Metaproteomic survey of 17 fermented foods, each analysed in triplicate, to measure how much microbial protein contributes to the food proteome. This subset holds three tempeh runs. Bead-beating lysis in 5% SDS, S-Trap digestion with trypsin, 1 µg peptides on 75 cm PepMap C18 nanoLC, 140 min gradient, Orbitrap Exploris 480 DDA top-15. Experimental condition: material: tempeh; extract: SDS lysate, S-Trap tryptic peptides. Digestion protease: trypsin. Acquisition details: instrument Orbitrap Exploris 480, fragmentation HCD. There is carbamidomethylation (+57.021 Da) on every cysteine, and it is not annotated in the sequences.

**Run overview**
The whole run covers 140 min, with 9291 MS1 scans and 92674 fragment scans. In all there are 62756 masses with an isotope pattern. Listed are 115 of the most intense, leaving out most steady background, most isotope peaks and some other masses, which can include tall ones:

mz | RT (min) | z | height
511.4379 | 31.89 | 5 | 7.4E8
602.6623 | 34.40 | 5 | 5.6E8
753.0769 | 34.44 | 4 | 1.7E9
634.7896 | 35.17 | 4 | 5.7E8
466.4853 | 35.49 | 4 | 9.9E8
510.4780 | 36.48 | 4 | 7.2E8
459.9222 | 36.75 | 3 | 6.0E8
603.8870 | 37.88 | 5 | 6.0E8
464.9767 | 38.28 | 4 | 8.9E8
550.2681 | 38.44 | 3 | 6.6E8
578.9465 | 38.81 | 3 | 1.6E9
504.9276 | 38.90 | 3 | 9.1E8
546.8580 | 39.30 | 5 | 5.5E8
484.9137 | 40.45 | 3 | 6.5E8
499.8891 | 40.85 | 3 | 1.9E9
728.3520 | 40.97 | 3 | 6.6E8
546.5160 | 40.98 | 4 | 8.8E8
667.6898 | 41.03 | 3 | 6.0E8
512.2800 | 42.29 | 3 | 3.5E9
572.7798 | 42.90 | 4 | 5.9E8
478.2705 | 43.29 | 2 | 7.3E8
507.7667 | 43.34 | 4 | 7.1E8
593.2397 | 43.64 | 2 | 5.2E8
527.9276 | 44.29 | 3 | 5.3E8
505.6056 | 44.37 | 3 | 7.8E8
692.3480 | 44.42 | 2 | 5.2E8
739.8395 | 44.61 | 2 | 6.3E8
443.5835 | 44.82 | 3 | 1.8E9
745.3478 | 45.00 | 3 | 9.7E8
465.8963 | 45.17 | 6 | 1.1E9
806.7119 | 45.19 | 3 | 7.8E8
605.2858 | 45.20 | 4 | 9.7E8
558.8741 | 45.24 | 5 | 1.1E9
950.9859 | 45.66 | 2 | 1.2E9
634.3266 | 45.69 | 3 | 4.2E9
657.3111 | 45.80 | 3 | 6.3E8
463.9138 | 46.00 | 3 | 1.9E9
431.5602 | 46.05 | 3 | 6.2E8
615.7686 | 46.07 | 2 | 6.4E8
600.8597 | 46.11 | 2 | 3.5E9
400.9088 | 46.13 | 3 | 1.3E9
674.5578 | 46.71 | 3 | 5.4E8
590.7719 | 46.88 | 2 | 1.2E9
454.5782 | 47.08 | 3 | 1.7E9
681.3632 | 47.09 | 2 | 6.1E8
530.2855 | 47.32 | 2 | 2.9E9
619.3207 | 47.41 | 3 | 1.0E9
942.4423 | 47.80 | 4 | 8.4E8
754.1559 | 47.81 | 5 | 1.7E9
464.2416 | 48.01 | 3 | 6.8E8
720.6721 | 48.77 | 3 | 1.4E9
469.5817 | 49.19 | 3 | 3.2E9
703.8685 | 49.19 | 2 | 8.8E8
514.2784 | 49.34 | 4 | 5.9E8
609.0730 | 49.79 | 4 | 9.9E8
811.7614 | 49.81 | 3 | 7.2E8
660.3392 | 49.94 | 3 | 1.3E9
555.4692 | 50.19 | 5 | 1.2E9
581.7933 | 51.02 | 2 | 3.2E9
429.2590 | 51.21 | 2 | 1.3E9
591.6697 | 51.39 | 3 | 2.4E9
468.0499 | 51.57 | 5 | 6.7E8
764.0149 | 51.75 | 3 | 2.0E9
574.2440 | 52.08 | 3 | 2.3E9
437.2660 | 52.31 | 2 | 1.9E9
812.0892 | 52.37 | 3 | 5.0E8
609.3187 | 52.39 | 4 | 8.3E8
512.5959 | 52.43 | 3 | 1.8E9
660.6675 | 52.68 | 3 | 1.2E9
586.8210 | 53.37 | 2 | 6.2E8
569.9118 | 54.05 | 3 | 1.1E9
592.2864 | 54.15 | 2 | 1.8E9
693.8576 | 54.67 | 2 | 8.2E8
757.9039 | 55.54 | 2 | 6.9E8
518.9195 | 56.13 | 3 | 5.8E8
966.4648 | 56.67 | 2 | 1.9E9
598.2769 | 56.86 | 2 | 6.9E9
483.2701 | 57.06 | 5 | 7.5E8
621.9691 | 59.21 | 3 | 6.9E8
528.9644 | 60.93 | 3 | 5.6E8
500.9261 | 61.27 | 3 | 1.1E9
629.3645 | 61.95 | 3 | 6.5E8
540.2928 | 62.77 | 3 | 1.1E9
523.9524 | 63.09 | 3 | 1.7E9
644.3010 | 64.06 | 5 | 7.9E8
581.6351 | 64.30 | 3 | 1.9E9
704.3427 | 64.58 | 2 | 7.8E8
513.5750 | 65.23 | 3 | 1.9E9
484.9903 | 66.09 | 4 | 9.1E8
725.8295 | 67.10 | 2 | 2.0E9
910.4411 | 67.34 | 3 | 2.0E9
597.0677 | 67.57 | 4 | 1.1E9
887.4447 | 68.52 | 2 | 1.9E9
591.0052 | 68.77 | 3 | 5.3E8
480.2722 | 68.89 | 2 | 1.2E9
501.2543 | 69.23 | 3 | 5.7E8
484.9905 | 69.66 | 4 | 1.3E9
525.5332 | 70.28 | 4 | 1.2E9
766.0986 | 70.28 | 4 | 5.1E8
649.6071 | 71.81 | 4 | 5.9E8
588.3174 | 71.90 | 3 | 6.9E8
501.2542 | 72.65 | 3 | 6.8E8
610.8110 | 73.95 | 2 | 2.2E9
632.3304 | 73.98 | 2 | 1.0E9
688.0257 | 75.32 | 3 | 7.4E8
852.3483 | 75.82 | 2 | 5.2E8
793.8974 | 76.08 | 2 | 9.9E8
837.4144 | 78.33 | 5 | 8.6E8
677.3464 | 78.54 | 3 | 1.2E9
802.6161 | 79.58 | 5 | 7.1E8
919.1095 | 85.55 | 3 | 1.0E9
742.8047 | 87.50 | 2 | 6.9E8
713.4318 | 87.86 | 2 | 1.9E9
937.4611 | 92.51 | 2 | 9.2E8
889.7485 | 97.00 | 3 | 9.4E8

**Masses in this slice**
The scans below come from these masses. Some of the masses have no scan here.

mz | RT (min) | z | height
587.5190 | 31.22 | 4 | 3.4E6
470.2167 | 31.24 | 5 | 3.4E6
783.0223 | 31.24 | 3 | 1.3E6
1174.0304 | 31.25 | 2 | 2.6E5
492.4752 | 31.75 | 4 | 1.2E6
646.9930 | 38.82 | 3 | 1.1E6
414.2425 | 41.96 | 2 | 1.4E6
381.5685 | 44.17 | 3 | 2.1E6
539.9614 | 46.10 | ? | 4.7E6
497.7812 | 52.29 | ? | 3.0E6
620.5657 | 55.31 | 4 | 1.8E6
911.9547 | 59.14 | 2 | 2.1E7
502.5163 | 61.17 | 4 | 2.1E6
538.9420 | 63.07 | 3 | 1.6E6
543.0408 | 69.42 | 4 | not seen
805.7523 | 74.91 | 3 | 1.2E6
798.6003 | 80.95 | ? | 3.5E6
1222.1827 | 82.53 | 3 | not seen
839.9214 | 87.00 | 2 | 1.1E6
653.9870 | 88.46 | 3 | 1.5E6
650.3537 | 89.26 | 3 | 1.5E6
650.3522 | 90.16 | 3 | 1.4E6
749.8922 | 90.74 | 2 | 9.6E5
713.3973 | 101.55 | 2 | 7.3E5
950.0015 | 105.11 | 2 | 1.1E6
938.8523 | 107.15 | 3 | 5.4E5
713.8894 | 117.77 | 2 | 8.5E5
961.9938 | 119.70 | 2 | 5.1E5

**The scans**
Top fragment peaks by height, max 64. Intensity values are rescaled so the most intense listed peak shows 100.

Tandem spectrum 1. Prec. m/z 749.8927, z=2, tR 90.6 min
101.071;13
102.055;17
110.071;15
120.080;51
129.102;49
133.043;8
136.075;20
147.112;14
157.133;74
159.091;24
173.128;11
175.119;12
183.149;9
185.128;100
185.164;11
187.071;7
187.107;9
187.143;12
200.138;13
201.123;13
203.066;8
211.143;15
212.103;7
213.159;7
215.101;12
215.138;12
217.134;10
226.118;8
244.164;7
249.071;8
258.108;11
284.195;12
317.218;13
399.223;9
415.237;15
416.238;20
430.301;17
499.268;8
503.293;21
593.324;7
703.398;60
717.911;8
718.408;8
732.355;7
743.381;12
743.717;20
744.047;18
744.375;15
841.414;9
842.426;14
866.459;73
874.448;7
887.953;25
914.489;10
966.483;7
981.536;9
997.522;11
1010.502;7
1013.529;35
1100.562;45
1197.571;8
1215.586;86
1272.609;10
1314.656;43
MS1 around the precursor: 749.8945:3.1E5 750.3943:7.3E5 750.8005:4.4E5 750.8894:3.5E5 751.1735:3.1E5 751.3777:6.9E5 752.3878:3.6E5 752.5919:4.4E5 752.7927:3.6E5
Annotation:
y1 +K: 147.112
y3 +GL: 317.218
y4 +L: 430.301
y7 +GTD: 703.398
y8 +Y: 866.459
y9 +F: 1013.529
y10 +S: 1100.562
y11 +D: 1215.586
y12 +V: 1314.656
b2 +AL: 185.128
b3 +V: 284.195
b4 +D: 399.223
y1-18: 129.102
y11-18: 1197.571
a2: 157.133
LV-28 internal: 185.164
VD-28 internal: 187.107
DS internal: 203.066
LV internal: 213.159
VD internal: 215.101
F immonium: 120.080
Y immonium: 136.075
Best candidate: ALVDSFYGTDLGLK [0.99]

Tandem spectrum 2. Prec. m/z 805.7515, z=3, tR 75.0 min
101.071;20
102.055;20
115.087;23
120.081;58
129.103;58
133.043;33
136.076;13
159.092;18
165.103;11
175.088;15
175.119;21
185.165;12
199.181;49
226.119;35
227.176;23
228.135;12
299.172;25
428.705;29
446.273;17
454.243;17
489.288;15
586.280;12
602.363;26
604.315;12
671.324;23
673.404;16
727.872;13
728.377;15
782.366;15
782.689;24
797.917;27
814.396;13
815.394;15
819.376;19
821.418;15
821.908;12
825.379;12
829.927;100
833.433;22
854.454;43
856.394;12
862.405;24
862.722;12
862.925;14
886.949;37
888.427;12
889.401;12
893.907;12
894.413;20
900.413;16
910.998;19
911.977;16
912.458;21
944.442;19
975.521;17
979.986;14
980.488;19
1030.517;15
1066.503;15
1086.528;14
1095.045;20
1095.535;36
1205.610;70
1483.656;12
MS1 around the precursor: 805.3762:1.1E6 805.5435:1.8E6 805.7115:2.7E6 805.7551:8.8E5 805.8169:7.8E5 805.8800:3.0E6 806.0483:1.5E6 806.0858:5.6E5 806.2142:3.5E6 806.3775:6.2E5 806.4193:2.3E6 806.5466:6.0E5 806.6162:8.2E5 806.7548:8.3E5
Annotation:
y1 +R: 175.119
y4 +ALS: 446.273
y6 +GV: 602.363
y7 +A: 673.404
y8 +C: 833.433
y11 +PFQ: 1205.610
y15^2: 829.927
y16^2 +N: 886.949
y17^2 +W: 979.986
y18^2 +T: 1030.517
y19^2 +E: 1095.045
b2 +LI: 227.176
b12^2: 727.872
y15-17^2: 821.418
y19-17^2: 1086.528
b14-18^2: 862.925
a2: 199.181
AGV internal: 228.135
AGVA internal: 299.172
PNNK internal: 454.243
Q immonium: 101.071
E immonium: 102.055
F immonium: 120.081
C(cam) immonium: 133.043
W immonium: 159.092
b12^2 M+1: 728.377
y17^2 M+1: 980.488
Best candidate: LIETWNPNNKPFQCAGVALSR [0.99]

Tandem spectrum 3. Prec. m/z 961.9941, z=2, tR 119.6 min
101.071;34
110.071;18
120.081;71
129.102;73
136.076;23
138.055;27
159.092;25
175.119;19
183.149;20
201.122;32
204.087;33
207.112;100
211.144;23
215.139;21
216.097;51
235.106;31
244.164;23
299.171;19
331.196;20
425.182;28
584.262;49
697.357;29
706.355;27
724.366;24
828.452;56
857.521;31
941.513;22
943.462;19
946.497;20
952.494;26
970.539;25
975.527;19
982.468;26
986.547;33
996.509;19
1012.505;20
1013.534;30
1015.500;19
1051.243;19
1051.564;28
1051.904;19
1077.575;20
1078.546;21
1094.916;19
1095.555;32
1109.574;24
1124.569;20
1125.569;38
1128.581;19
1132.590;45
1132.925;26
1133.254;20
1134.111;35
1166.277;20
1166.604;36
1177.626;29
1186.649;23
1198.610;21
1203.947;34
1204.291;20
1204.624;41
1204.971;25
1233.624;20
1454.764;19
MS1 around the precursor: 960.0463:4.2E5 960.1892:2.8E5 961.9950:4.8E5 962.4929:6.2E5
Annotation:
y8: 828.452
y9 +L: 941.513
b3 +FYN: 425.182
b6 +VTV: 724.366
b8 +EE: 982.468
b9 +L: 1095.555
b6-18: 706.355
F immonium: 120.081
Y immonium: 136.076
Best candidate: FYNVTVEELPSNVADLL [0.90]

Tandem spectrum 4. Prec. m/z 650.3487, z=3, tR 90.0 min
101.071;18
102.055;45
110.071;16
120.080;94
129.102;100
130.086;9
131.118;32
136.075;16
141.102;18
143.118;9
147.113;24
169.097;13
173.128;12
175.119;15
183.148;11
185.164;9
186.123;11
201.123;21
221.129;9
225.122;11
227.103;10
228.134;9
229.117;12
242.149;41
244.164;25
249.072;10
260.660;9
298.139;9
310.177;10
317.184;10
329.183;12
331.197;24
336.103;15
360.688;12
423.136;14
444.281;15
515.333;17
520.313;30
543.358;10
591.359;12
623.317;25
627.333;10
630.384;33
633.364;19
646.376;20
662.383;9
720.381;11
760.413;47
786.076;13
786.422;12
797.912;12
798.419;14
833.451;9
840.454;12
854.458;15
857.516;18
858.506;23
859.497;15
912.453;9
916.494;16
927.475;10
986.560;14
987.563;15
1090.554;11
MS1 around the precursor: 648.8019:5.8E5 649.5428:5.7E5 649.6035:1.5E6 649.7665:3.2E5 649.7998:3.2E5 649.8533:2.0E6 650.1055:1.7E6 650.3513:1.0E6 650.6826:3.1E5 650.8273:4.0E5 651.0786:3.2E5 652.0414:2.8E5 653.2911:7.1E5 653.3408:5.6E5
Annotation:
y1 +R: 175.119
y4 +QIV: 515.333
y5 +M: 646.376
y6 +N: 760.413
y8 +GV: 916.494
b2 +AP: 169.097
b3 +E: 298.139
b10: 1090.554
y11-18^2: 623.317
a2: 141.102
KEA internal: 329.183
Q immonium: 101.071
E immonium: 102.055
F immonium: 120.080
Best candidate: APEFLKEAFGVNMQIVR [0.99]

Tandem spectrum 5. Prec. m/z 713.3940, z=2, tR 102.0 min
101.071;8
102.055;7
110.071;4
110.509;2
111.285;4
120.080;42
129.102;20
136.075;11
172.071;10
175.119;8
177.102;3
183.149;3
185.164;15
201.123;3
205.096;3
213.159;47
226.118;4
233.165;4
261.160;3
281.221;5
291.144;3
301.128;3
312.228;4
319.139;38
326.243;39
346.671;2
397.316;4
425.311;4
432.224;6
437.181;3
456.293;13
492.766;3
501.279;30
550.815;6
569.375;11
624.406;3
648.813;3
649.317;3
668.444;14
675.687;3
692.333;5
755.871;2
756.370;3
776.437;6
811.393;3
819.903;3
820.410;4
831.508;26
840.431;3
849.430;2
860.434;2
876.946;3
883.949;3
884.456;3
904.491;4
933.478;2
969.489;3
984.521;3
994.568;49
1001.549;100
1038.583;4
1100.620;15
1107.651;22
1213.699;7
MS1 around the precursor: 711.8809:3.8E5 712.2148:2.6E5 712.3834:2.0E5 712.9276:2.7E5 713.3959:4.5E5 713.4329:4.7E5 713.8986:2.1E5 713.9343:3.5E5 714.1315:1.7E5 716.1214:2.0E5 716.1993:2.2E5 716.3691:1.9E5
Annotation:
y1 +R: 175.119
y4 +PAI: 456.293
y5 +L: 569.375
y6 +V: 668.444
y7 +Y: 831.508
y8 +Y: 994.568
y9 +I: 1107.651
b2 +NG: 172.071
b3 +F: 319.139
b4 +I: 432.224
b3-18: 301.128
a3: 291.144
F immonium: 120.080
Y immonium: 136.075
Best candidate: NGFIYYVLPAIR [0.99]
Likely co-fragmented peptide: VLIVPQNFVVAAR, 2+, precursor 713.43. Ions: b2 213.159, b3 326.243, b4 425.311, y7 776.437, y8 904.491, y9 1001.549, y10 1100.620, y11 1213.699

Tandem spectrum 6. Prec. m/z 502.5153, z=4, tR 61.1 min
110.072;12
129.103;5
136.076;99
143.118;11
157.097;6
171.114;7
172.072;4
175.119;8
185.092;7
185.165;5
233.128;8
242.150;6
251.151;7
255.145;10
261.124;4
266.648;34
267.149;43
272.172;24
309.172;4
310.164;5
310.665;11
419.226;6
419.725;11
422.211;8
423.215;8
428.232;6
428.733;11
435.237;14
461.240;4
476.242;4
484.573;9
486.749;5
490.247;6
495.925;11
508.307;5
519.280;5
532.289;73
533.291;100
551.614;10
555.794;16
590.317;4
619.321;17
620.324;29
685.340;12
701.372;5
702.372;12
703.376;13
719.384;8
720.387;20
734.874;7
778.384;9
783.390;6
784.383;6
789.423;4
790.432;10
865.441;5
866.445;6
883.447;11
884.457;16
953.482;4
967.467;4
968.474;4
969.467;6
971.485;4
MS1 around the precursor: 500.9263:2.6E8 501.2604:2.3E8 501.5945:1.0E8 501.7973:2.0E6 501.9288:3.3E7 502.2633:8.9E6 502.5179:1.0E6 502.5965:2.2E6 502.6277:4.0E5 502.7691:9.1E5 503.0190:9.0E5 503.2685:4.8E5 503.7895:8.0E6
Annotation: no ion series assigned
Best candidate: unknown

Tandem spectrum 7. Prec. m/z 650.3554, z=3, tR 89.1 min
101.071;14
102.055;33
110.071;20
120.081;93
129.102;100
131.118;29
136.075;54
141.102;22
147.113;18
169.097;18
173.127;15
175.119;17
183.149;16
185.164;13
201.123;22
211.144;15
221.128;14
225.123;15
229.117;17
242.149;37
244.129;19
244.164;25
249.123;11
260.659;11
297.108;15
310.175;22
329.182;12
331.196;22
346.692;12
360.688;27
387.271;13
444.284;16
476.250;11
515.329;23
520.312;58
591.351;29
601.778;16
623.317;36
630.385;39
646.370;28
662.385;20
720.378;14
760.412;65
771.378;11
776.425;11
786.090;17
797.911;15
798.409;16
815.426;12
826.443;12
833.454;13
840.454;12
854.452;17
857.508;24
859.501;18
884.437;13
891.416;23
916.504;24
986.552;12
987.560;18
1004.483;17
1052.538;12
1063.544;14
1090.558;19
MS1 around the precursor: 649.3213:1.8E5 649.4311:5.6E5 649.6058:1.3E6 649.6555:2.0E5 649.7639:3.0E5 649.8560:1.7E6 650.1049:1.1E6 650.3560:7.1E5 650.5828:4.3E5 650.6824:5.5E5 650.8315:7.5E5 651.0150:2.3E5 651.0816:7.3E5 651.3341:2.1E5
Same precursor as scan 4. The peaks in common include scan 4's b2, b10, y1, y4, y5, y6 and y8.
Annotation:
y1 +R: 175.119
y3 +IV: 387.271
y4 +Q: 515.329
y5 +M: 646.370
y6 +N: 760.412
y8 +GV: 916.504
b2 +AP: 169.097
b7: 815.426
b10 +AFG: 1090.558
y11-18^2: 623.317
b7-17: 798.409
a2: 141.102
KEA internal: 329.182
KEAF internal: 476.250
Q immonium: 101.071
E immonium: 102.055
F immonium: 120.081
Best candidate: APEFLKEAFGVNMQIVR [0.90]

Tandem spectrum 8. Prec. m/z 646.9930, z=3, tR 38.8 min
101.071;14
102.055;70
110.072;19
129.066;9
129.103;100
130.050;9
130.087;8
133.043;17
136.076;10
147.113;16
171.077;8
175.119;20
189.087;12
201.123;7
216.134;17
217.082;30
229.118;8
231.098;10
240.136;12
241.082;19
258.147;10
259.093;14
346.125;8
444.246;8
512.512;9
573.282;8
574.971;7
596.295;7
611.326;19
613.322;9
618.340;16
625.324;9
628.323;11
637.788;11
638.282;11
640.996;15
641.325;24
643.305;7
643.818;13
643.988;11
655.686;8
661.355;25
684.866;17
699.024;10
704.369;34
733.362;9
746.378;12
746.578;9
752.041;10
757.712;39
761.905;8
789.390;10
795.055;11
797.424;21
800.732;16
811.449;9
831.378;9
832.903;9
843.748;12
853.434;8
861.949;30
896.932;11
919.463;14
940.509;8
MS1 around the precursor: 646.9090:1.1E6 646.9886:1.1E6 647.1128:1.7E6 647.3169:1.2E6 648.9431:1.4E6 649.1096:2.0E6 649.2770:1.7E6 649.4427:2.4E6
Annotation:
y1 +K: 147.113
y5: 611.326
y7 +TV: 811.449
y13^2: 761.905
y14^2 +A: 797.424
y15^2 +E: 861.949
y15^3: 574.971
y16^2 +D: 919.463
b2 +TD: 217.082
b3 +E: 346.125
b13^2: 733.362
b15^2 +QA: 832.903
b16^2 +Q: 896.932
y1-18: 129.103
y1-17: 130.087
y2-17: 258.147
y11-18^2: 625.324
y15-17^2: 853.434
a2: 189.087
Q immonium: 101.071
E immonium: 102.055
H immonium: 110.072
Best candidate: TDEAVRQAQETVHQAQK [0.99]

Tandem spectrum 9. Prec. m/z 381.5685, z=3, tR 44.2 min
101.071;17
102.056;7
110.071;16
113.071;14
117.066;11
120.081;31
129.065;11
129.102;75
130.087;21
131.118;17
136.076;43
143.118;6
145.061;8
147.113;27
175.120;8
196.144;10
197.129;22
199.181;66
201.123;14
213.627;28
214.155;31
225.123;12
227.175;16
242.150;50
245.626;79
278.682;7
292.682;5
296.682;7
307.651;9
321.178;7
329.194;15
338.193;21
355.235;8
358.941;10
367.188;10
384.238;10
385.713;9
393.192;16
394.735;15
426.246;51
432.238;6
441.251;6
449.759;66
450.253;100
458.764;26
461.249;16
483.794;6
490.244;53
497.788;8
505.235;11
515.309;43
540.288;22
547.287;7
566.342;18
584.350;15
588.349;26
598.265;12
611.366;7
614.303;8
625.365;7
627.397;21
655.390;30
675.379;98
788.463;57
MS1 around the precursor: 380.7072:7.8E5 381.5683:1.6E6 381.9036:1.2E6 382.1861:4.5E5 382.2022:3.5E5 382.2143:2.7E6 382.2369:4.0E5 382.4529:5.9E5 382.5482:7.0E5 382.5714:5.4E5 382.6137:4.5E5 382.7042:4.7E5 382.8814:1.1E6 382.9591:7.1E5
Annotation:
y1 +K: 147.113
y5: 588.349
y6 +S: 675.379
y6^2: 338.193
y7 +I: 788.463
y7^2: 394.735
y8^2 +Q: 458.764
y9^2 +L: 515.309
b2 +IL: 227.175
b3 +Q: 355.235
y1-18: 129.102
y1-17: 130.087
y8-18^2: 449.759
y8-17^2: 450.253
a2: 199.181
SG-28 internal: 117.066
SG internal: 145.061
IS internal: 201.123
LQ-28 internal: 214.155
LQ internal: 242.150
Q immonium: 101.071
E immonium: 102.056
Best candidate: ILQISGERVK [0.99]
Likely co-fragmented peptide: GGLRVTAPAM[Oxidation]R, 3+, precursor 382.21. Ions: y1 175.120, b4 384.238, y3 393.192, y4 490.244, b6 584.350, b7 655.390

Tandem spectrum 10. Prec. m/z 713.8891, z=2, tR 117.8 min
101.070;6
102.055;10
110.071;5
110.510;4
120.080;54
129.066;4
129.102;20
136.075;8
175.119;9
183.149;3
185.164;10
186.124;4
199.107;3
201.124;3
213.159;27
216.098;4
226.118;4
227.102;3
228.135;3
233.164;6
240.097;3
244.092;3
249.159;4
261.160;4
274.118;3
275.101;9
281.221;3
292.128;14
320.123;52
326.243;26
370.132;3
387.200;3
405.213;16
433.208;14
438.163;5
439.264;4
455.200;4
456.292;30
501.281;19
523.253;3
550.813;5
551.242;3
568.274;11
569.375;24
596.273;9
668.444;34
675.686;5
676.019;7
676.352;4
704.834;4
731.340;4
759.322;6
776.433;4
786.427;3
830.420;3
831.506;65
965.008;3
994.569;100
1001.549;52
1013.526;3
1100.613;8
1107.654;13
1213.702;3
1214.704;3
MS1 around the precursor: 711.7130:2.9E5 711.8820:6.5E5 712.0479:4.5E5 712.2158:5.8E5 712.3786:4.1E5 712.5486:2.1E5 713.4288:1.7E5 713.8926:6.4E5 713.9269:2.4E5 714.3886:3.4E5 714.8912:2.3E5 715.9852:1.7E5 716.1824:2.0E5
Relative to scan 5, the neutral mass is about 0.99 Da heavier. Recurring here: that scan's y1, y4, y5, y6, y7, y8 and y9. Moved by the same mass: scan 5's b3 to 320.123, b4 to 433.208.
Annotation:
y1 +R: 175.119
y4 +PAI: 456.292
y5 +L: 569.375
y6 +V: 668.444
y7 +Y: 831.506
y8 +Y: 994.569
y9 +I: 1107.654
b3 +N[Deamidated]GF: 320.123
b4 +I: 433.208
b5 +Y: 596.273
y4-17: 439.264
a3: 292.128
a4: 405.213
a5: 568.274
VL-28 internal: 185.164
VL internal: 213.159
FI-28 internal: 233.164
FI internal: 261.160
F immonium: 120.080
Y immonium: 136.075
Best candidate: N[Deamidated]GFIYYVLPAIR [0.98]

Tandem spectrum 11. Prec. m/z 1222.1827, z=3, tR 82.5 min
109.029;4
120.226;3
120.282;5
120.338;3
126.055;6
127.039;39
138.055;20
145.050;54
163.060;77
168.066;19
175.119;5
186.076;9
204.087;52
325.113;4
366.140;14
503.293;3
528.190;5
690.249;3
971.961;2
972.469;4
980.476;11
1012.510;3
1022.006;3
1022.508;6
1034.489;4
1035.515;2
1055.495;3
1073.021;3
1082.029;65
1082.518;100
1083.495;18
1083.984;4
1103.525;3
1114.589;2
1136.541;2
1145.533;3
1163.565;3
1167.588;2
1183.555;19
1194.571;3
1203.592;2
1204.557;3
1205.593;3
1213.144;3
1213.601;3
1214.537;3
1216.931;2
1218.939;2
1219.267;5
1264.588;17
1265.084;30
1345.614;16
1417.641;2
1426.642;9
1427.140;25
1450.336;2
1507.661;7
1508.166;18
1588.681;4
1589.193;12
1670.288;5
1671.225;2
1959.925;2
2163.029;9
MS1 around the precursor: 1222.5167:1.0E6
Annotation: no ion series assigned
Best candidate: no confident match

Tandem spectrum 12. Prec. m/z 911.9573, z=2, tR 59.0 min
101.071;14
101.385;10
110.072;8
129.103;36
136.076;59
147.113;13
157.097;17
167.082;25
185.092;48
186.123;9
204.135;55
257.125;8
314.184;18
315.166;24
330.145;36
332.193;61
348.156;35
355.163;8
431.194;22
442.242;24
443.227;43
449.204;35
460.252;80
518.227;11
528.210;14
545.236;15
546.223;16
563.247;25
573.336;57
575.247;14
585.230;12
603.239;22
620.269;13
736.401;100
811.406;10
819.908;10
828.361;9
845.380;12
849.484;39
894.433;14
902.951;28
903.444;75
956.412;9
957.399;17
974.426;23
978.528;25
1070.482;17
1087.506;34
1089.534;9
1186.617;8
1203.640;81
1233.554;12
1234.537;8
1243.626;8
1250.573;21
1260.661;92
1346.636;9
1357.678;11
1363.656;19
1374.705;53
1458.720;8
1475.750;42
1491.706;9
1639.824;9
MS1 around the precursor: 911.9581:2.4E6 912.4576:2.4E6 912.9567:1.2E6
Annotation:
y1 +K: 147.113
y2 +G: 204.135
y3 +Q: 332.193
y4 +Q: 460.252
y5 +I: 573.336
y6 +Y: 736.401
y7 +I: 849.484
y8 +E: 978.528
y10 +PQ: 1203.640
y11 +G: 1260.661
y12 +N: 1374.705
y13 +T: 1475.750
y14^2 +Y: 819.908
b2 +PS: 185.092
b3 +Y: 348.156
b4 +T: 449.204
b5 +N: 563.247
b6 +G: 620.269
b8 +PQ: 845.380
b9 +E: 974.426
b10 +I: 1087.506
b11 +Y: 1250.573
b12 +I: 1363.656
b13 +Q: 1491.706
y1-18: 129.103
y2-18: 186.123
y3-18: 314.184
y3-17: 315.166
y4-18: 442.242
y4-17: 443.227
y10-17: 1186.617
y11-17: 1243.626
y12-17: 1357.678
y13-17: 1458.720
b2-18: 167.082
b3-18: 330.145
b4-18: 431.194
b5-18: 545.236
b5-17: 546.223
b6-17: 603.239
b8-17: 828.361
b9-18: 956.412
b9-17: 957.399
b10-17: 1070.482
b11-17: 1233.554
b12-17: 1346.636
a2: 157.097
precursor-18^2: 902.951
precursor-17^2: 903.444
QQ internal: 257.125
PQE internal: 355.163
Q immonium: 101.071
Y immonium: 136.076
Best candidate: PSYTNGPQEIYIQQGK [0.99]

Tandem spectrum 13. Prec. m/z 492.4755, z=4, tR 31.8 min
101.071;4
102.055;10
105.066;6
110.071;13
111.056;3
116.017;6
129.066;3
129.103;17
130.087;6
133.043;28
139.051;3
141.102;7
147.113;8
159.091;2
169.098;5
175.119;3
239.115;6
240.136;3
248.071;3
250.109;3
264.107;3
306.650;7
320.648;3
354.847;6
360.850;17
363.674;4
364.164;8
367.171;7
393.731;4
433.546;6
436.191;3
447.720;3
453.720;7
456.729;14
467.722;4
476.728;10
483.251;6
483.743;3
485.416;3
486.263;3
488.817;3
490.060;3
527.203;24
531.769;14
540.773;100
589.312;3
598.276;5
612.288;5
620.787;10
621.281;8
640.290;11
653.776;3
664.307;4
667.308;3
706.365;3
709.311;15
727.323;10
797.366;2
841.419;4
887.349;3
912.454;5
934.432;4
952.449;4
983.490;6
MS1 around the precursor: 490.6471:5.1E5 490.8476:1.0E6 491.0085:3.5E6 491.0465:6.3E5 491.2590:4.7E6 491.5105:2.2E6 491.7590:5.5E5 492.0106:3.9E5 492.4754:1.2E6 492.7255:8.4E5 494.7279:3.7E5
Annotation:
y1 +K: 147.113
y5: 598.276
y7 +SR: 841.419
y8 +A: 912.454
y8^2: 456.729
y9 +A: 983.490
y10^2 +P: 540.773
y10^3: 360.850
y11^2 +C: 620.787
y12^2 +S: 664.307
b2 +TH: 239.115
b3 +Q: 367.171
b4 +C: 527.203
b4^2: 264.107
b5 +L: 640.290
b5^2: 320.648
b6 +S: 727.323
b6^2: 364.164
b7 +C: 887.349
y1-18: 129.103
y1-17: 130.087
y8-18^2: 447.720
y10-18^2: 531.769
b2-18^2: 111.056
b6-18: 709.311
PA-28 internal: 141.102
PA internal: 169.098
PAA internal: 240.136
SC internal: 248.071
Q immonium: 101.071
H immonium: 110.071
C(cam) immonium: 133.043
Best candidate: THQCLSCPAASRPGCHK [0.99]

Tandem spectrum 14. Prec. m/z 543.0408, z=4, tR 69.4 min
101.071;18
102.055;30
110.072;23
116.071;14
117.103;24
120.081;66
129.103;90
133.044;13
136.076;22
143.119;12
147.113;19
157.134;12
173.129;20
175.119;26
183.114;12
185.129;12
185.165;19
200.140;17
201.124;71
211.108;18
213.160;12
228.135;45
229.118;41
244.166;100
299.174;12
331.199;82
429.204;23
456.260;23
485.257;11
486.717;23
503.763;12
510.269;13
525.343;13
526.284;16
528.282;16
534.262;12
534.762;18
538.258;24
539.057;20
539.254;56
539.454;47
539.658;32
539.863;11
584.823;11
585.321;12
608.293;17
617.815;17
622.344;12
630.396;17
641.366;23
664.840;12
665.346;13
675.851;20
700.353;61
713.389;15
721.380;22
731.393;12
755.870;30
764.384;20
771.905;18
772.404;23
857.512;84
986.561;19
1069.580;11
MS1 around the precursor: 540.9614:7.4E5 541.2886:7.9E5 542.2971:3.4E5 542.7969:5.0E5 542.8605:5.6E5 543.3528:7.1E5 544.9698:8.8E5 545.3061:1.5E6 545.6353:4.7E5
Annotation:
y1 +K: 147.113
y6: 713.389
y9 +QEV: 1069.580
y10^2 +V: 584.823
y11^2 +L: 641.366
y12^2 +C: 721.380
y13^2 +T: 771.905
b2 +QV: 228.135
b3 +A: 299.174
b5 +TQ: 528.282
y1-18: 129.103
y9-18^2: 526.284
b2-17: 211.108
b5-18: 510.269
a1: 101.071
a2: 200.140
E immonium: 102.055
H immonium: 110.072
C(cam) immonium: 133.044
y10^2 M+1: 585.321
y13^2 M+1: 772.404
Best candidate: QVATQVTCLVQEVTHKAEK [0.99]

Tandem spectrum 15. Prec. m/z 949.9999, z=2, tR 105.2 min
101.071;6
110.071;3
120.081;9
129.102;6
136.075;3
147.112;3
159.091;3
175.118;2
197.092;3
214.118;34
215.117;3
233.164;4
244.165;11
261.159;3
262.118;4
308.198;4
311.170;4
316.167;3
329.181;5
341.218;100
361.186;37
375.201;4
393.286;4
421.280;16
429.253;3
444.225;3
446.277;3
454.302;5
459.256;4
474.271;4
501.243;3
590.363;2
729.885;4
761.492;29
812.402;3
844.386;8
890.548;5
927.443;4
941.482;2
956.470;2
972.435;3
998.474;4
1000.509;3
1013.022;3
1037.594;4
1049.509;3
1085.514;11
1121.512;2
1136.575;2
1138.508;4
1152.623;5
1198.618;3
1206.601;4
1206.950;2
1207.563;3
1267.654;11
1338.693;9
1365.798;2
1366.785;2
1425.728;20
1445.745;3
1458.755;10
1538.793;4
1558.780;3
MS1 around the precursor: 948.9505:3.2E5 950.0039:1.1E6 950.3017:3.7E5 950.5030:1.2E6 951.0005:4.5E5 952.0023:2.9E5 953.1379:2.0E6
Annotation:
y1 +K: 147.112
y2 +P: 244.165
y3 +P: 341.218
y4 +I: 454.302
y7 +PPL: 761.492
y9 +FE: 1037.594
y10 +D: 1152.623
y11 +D: 1267.654
y12 +A: 1338.693
y13 +S: 1425.728
y14 +L: 1538.793
b2 +VN: 214.118
b3 +F: 361.186
b4 +L: 474.271
b10: 1138.508
b14: 1558.780
y1-18: 129.102
b2-17: 197.092
b8-18: 844.386
a4: 446.277
precursor-17^2: 941.482
FL-28 internal: 233.164
FL internal: 261.159
NF internal: 262.118
PPL internal: 308.198
NFL internal: 375.201
PPLI internal: 421.280
F immonium: 120.081
Best candidate: VNFLSADDFEPPLIPPK [0.99]

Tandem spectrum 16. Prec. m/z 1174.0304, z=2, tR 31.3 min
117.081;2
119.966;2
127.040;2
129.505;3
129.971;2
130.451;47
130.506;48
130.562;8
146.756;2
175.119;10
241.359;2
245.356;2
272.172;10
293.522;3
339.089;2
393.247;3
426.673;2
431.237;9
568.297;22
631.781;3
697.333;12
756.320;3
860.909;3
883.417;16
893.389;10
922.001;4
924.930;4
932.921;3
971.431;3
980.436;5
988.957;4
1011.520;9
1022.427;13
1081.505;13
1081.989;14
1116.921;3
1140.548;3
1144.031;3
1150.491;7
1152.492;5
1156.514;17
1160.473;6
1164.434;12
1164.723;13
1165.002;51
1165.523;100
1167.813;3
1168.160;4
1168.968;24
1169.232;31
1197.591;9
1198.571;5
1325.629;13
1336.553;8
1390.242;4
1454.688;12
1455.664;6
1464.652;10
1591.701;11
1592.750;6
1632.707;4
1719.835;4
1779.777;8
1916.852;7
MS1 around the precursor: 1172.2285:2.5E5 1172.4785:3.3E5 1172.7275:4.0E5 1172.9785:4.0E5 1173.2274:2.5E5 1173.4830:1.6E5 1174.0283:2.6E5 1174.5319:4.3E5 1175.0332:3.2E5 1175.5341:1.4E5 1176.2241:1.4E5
Annotation:
y1 +R: 175.119
y4 +GAQ: 431.237
y5 +H: 568.297
y6 +E: 697.333
y7 +W: 883.417
y8 +K: 1011.520
y9 +E: 1140.548
y10 +G: 1197.591
y11 +Q: 1325.629
y12 +E: 1454.688
y15^2 +EQH: 924.930
y16^2 +Q: 988.957
y18^2 +GQ: 1081.505
b7: 756.320
b8 +H: 893.389
b9 +E: 1022.427
b10 +Q: 1150.491
b12 +GE: 1336.553
b13 +K: 1464.652
b15 +WE: 1779.777
b16 +H: 1916.852
y16-17^2: 980.436
b14-18: 1632.707
precursor-17^2: 1165.523
Best candidate: GQGQQEQHEQGEKWEHGAQR [0.99]

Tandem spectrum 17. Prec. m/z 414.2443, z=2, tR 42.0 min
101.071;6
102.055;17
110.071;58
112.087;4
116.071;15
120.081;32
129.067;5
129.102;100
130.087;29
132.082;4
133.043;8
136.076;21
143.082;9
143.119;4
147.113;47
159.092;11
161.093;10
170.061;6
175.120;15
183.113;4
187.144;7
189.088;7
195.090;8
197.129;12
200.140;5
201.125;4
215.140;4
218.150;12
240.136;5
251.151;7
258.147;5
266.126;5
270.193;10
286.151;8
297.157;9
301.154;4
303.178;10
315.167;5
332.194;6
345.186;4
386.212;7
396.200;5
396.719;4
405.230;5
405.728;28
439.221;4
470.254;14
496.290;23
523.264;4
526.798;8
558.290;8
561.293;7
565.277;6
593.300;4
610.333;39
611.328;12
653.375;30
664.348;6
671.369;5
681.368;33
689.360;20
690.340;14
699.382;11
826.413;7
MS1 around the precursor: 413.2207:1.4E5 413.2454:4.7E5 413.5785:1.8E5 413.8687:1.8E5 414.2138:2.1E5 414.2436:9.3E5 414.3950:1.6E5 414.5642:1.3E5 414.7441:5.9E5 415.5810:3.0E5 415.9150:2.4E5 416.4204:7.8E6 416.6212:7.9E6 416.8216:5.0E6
Annotation:
y1 +K: 147.113
y2 +A: 218.150
y3 +N: 332.194
y5 +PE: 558.290
y6 +L: 671.369
b2 +RL: 270.193
b4 +PE: 496.290
b5 +N: 610.333
b6 +A: 681.368
y1-18: 129.102
y1-17: 130.087
y2-18: 200.140
y2-17: 201.125
y3-17: 315.167
b4-17^2: 240.136
b5-17: 593.300
b5-17^2: 297.157
b6-17: 664.348
a6: 653.375
precursor-17^2: 405.728
E immonium: 102.055
R-17 immonium: 112.087
Best candidate: RLPENAK [0.99]

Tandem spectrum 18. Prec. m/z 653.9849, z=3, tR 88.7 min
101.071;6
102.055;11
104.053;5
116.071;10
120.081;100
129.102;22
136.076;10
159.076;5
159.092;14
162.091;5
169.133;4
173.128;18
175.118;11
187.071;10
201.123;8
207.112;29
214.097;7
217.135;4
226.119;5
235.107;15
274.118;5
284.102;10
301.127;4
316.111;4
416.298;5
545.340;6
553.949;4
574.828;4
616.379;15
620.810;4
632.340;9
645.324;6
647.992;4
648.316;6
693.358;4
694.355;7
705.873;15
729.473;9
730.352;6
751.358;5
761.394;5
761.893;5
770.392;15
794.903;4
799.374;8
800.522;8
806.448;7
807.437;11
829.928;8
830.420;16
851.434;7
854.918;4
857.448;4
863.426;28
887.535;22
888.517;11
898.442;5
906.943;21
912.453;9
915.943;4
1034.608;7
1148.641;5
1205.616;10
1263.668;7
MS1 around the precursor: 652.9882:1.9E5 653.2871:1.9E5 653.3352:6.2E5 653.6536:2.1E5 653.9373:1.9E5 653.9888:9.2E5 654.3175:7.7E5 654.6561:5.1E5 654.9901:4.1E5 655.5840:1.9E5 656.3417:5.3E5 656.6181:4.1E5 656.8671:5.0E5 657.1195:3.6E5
Annotation:
y1 +R: 175.118
y3 +KL: 416.298
y4 +E: 545.340
y5 +A: 616.379
y8 +SAL: 887.535
y9 +F: 1034.608
y10 +N: 1148.641
y10^2: 574.828
y11 +D: 1263.668
y11^2: 632.340
y12^2 +F: 705.873
y13^2 +E: 770.392
y15^2 +GE: 863.426
y16^2 +S: 906.943
b2 +FS: 235.107
y13-18^2: 761.394
y15-17^2: 854.918
b3-18: 274.118
a2: 207.112
precursor-17^3: 648.316
SA internal: 159.076
GE internal: 187.071
GEE internal: 316.111
E immonium: 102.055
F immonium: 120.081
y13-18^2 M+1: 761.893
Best candidate: FSGEEFDNFSALAEKLR [0.99]

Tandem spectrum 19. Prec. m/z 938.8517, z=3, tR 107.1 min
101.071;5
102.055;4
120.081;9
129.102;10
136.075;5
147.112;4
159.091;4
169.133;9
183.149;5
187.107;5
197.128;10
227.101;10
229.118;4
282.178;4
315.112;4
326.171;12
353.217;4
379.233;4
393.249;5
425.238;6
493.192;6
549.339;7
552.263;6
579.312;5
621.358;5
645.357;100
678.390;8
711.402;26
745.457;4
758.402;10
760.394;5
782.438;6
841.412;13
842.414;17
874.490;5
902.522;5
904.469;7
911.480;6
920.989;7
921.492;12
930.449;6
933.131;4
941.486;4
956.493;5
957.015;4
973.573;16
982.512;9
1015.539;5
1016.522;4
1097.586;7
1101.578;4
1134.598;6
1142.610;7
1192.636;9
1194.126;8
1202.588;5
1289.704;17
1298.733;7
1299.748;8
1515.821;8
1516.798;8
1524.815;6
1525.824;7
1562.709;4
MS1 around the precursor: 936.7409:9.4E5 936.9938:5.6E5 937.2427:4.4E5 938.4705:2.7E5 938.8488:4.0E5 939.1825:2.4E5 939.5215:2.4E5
Annotation:
y1 +K: 147.112
y6: 711.402
y7 +A: 782.438
y8 +E: 911.480
y9 +A: 982.512
y11 +PL: 1192.636
y12 +P: 1289.704
y12^2: 645.357
y14 +PE: 1515.821
y14^2: 758.402
y17^2 +PVE: 920.989
y18^2 +A: 956.493
b2 +VE: 229.118
b3 +P: 326.171
b4 +V: 425.238
b6 +PV: 621.358
b9 +PAL: 902.522
b10 +A: 973.573
b13 +PVE: 1298.733
b15 +PE: 1524.815
y1-18: 129.102
PV-28 internal: 169.133
PV internal: 197.128
EP internal: 227.101
PAL internal: 282.178
PALA internal: 353.217
PPLA internal: 379.233
PVPV internal: 393.249
PVPALA internal: 549.339
PVEPE internal: 552.263
PPLAEA internal: 579.312
Q immonium: 101.071
E immonium: 102.055
y17^2 M+1: 921.492
b15 M+1: 1525.824
Best candidate: VEPVPVPALAPVEPEPPLAEAPPLEQK picked at isotope +1 [0.85]

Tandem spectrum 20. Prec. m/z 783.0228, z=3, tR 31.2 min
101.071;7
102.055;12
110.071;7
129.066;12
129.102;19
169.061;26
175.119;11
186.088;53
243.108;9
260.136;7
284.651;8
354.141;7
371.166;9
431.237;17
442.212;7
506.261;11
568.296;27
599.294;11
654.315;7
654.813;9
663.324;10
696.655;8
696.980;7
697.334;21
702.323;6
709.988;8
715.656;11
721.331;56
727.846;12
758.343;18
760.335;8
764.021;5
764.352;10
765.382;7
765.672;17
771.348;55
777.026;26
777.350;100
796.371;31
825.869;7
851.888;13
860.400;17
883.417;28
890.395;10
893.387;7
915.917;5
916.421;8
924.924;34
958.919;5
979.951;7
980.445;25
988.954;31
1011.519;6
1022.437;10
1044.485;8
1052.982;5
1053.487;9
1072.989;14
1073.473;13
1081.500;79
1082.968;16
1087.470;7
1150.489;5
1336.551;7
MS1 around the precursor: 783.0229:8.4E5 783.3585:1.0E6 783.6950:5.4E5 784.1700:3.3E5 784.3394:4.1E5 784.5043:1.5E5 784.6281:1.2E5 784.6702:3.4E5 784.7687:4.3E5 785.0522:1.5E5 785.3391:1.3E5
Same neutral mass as scan 16, in a different charge state and at about the same time. Shared peaks include that scan's y4, y5, y6, y7, y8, y15^2, y16^2 and y18^2.
Annotation:
y1 +R: 175.119
y4 +GAQ: 431.237
y5 +H: 568.296
y5^2: 284.651
y6 +E: 697.334
y7 +W: 883.417
y7^2: 442.212
y8 +K: 1011.519
y8^2: 506.261
y10^2 +GE: 599.294
y11^2 +Q: 663.324
y12^2 +E: 727.846
y13^2 +H: 796.371
y14^2 +Q: 860.400
y15^2 +E: 924.924
y16^2 +Q: 988.954
y17^2 +Q: 1052.982
y17^3: 702.323
y18^2 +G: 1081.500
y18^3: 721.331
y19^3 +Q: 764.021
b2 +GQ: 186.088
b3 +G: 243.108
b4 +Q: 371.166
b8: 893.387
b9 +E: 1022.437
b10 +Q: 1150.489
b12 +GE: 1336.551
b14^2 +KW: 825.869
b15^2 +E: 890.395
b16^2 +H: 958.919
y11-18^2: 654.315
y11-17^2: 654.813
y14-17^2: 851.888
y15-18^2: 915.917
y15-17^2: 916.421
y16-18^2: 979.951
y16-17^2: 980.445
y18-17^2: 1072.989
b2-17: 169.061
b4-17: 354.141
precursor-18^3: 777.026
precursor-17^3: 777.350
GA internal: 129.066
Q immonium: 101.071
E immonium: 102.055
H immonium: 110.071
y19^3 M+1: 764.352
y17^2 M+1: 1053.487
Best candidate: GQGQQEQHEQGEKWEHGAQR [0.99]

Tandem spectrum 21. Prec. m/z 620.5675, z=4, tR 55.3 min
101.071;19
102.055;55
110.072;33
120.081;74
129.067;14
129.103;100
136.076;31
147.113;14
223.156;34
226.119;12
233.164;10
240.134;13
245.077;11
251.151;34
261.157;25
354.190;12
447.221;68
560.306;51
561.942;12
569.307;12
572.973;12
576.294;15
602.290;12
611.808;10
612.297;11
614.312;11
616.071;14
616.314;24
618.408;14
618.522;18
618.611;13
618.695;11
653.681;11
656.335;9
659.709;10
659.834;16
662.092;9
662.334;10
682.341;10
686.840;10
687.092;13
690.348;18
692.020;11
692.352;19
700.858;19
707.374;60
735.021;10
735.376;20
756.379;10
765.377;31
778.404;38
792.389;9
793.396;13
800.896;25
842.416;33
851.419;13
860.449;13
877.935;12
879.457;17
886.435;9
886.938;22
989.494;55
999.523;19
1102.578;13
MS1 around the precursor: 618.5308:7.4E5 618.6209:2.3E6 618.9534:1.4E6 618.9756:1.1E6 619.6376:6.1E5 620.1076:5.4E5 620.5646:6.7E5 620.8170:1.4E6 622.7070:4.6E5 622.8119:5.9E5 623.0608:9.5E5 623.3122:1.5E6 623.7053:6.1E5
Annotation:
y1 +K: 147.113
y2 +N: 261.157
y4 +GE: 447.221
y5 +I: 560.306
y6 +F: 707.374
y6^2: 354.190
y7 +A: 778.404
y8 +T: 879.457
b6: 569.307
b7 +S: 656.335
b9 +TE: 886.435
b10 +I: 999.523
b14^2: 700.858
b15^2 +E: 765.377
b16^2 +A: 800.896
b17^2 +T: 851.419
b18^2 +A: 886.938
y1-18: 129.103
y6-17: 690.348
b2-17: 240.134
b15-18^2: 756.379
b16-17^2: 792.389
b17-18^2: 842.416
b18-18^2: 877.935
precursor-17^4: 616.314
GPA internal: 226.119
DE internal: 245.077
Q immonium: 101.071
E immonium: 102.055
F immonium: 120.081
Best candidate: KQSGPASTEIKSADEATAFIGENK [0.99]

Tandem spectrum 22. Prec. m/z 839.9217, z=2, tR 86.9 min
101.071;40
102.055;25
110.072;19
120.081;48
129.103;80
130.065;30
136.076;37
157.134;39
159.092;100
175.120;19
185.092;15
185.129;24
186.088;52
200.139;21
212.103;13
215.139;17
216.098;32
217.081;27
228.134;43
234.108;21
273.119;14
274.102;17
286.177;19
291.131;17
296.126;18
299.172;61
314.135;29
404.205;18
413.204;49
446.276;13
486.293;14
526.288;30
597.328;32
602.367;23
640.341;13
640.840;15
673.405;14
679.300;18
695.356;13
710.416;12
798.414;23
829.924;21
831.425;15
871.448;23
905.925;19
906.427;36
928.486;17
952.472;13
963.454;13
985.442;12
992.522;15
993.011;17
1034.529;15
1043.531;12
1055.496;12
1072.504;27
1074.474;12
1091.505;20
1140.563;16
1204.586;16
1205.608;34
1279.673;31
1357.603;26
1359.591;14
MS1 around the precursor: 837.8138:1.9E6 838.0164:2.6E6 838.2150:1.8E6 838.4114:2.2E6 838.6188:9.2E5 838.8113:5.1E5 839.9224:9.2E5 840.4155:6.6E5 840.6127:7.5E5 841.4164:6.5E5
Annotation:
y2 +QS: 234.108
y3 +G: 291.131
b2 +AI: 185.129
b6: 597.328
b7 +L: 710.416
y2-18: 216.098
y2-17: 217.081
y3-18: 273.119
y3-17: 274.102
a2: 157.134
Q immonium: 101.071
E immonium: 102.055
Y immonium: 136.076
Best candidate: AIPSEVLSNSYNLGQS [0.80]

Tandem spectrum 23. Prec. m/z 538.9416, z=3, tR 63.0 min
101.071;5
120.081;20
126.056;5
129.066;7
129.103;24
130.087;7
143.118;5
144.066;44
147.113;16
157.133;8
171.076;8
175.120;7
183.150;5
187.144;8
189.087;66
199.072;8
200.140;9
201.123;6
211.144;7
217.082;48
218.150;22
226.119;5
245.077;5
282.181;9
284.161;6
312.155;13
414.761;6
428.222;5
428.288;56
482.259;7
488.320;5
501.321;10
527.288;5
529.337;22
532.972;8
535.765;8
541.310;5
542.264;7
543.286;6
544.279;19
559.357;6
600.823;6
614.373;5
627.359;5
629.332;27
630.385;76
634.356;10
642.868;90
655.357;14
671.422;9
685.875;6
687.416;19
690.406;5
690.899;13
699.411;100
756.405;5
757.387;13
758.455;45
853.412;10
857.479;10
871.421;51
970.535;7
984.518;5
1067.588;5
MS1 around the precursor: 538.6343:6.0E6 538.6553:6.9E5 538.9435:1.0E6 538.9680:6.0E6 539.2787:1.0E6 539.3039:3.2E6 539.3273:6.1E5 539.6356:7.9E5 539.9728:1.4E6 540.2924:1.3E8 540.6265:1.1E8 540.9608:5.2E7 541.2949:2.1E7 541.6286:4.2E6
Annotation:
y1 +R: 175.120
y4 +GIR: 501.321
y9^2: 544.279
y10^2 +I: 600.823
y11^2 +G: 629.332
y12^2 +I: 685.875
b2 +ED: 245.077
y9-17^2: 535.765
a2: 217.082
Q immonium: 101.071
Best candidate: EDIGIQIDDDGIRR [0.80]

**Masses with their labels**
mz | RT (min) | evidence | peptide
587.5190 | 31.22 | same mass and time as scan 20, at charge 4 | GQGQQEQHEQGEKWEHGAQR
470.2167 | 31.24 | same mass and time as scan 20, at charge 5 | GQGQQEQHEQGEKWEHGAQR
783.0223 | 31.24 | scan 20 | GQGQQEQHEQGEKWEHGAQR
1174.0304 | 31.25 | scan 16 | GQGQQEQHEQGEKWEHGAQR
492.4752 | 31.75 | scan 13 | THQCLSCPAASRPGCHK
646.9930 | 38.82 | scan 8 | TDEAVRQAQETVHQAQK
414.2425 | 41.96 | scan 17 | RLPENAK
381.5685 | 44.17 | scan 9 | ILQISGERVK
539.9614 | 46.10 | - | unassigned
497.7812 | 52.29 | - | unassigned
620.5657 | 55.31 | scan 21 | KQSGPASTEIKSADEATAFIGENK
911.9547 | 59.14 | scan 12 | PSYTNGPQEIYIQQGK
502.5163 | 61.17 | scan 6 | unassigned
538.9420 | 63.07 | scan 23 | EDIGIQIDDDGIRR (uncertain)
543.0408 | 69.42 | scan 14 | QVATQVTCLVQEVTHKAEK
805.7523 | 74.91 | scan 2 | LIETWNPNNKPFQCAGVALSR
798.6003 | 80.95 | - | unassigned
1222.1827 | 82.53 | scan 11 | unassigned
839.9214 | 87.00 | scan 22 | AIPSEVLSNSYNLGQS (uncertain)
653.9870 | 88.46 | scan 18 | FSGEEFDNFSALAEKLR
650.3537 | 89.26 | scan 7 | APEFLKEAFGVNMQIVR
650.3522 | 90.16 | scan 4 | APEFLKEAFGVNMQIVR
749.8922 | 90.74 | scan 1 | ALVDSFYGTDLGLK
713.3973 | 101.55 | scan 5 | NGFIYYVLPAIR
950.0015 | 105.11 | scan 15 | VNFLSADDFEPPLIPPK
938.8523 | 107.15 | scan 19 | VEPVPVPALAPVEPEPPLAEAPPLEQK picked at isotope +1
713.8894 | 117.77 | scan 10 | N[Deamidated]GFIYYVLPAIR
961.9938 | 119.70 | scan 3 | FYNVTVEELPSNVADLL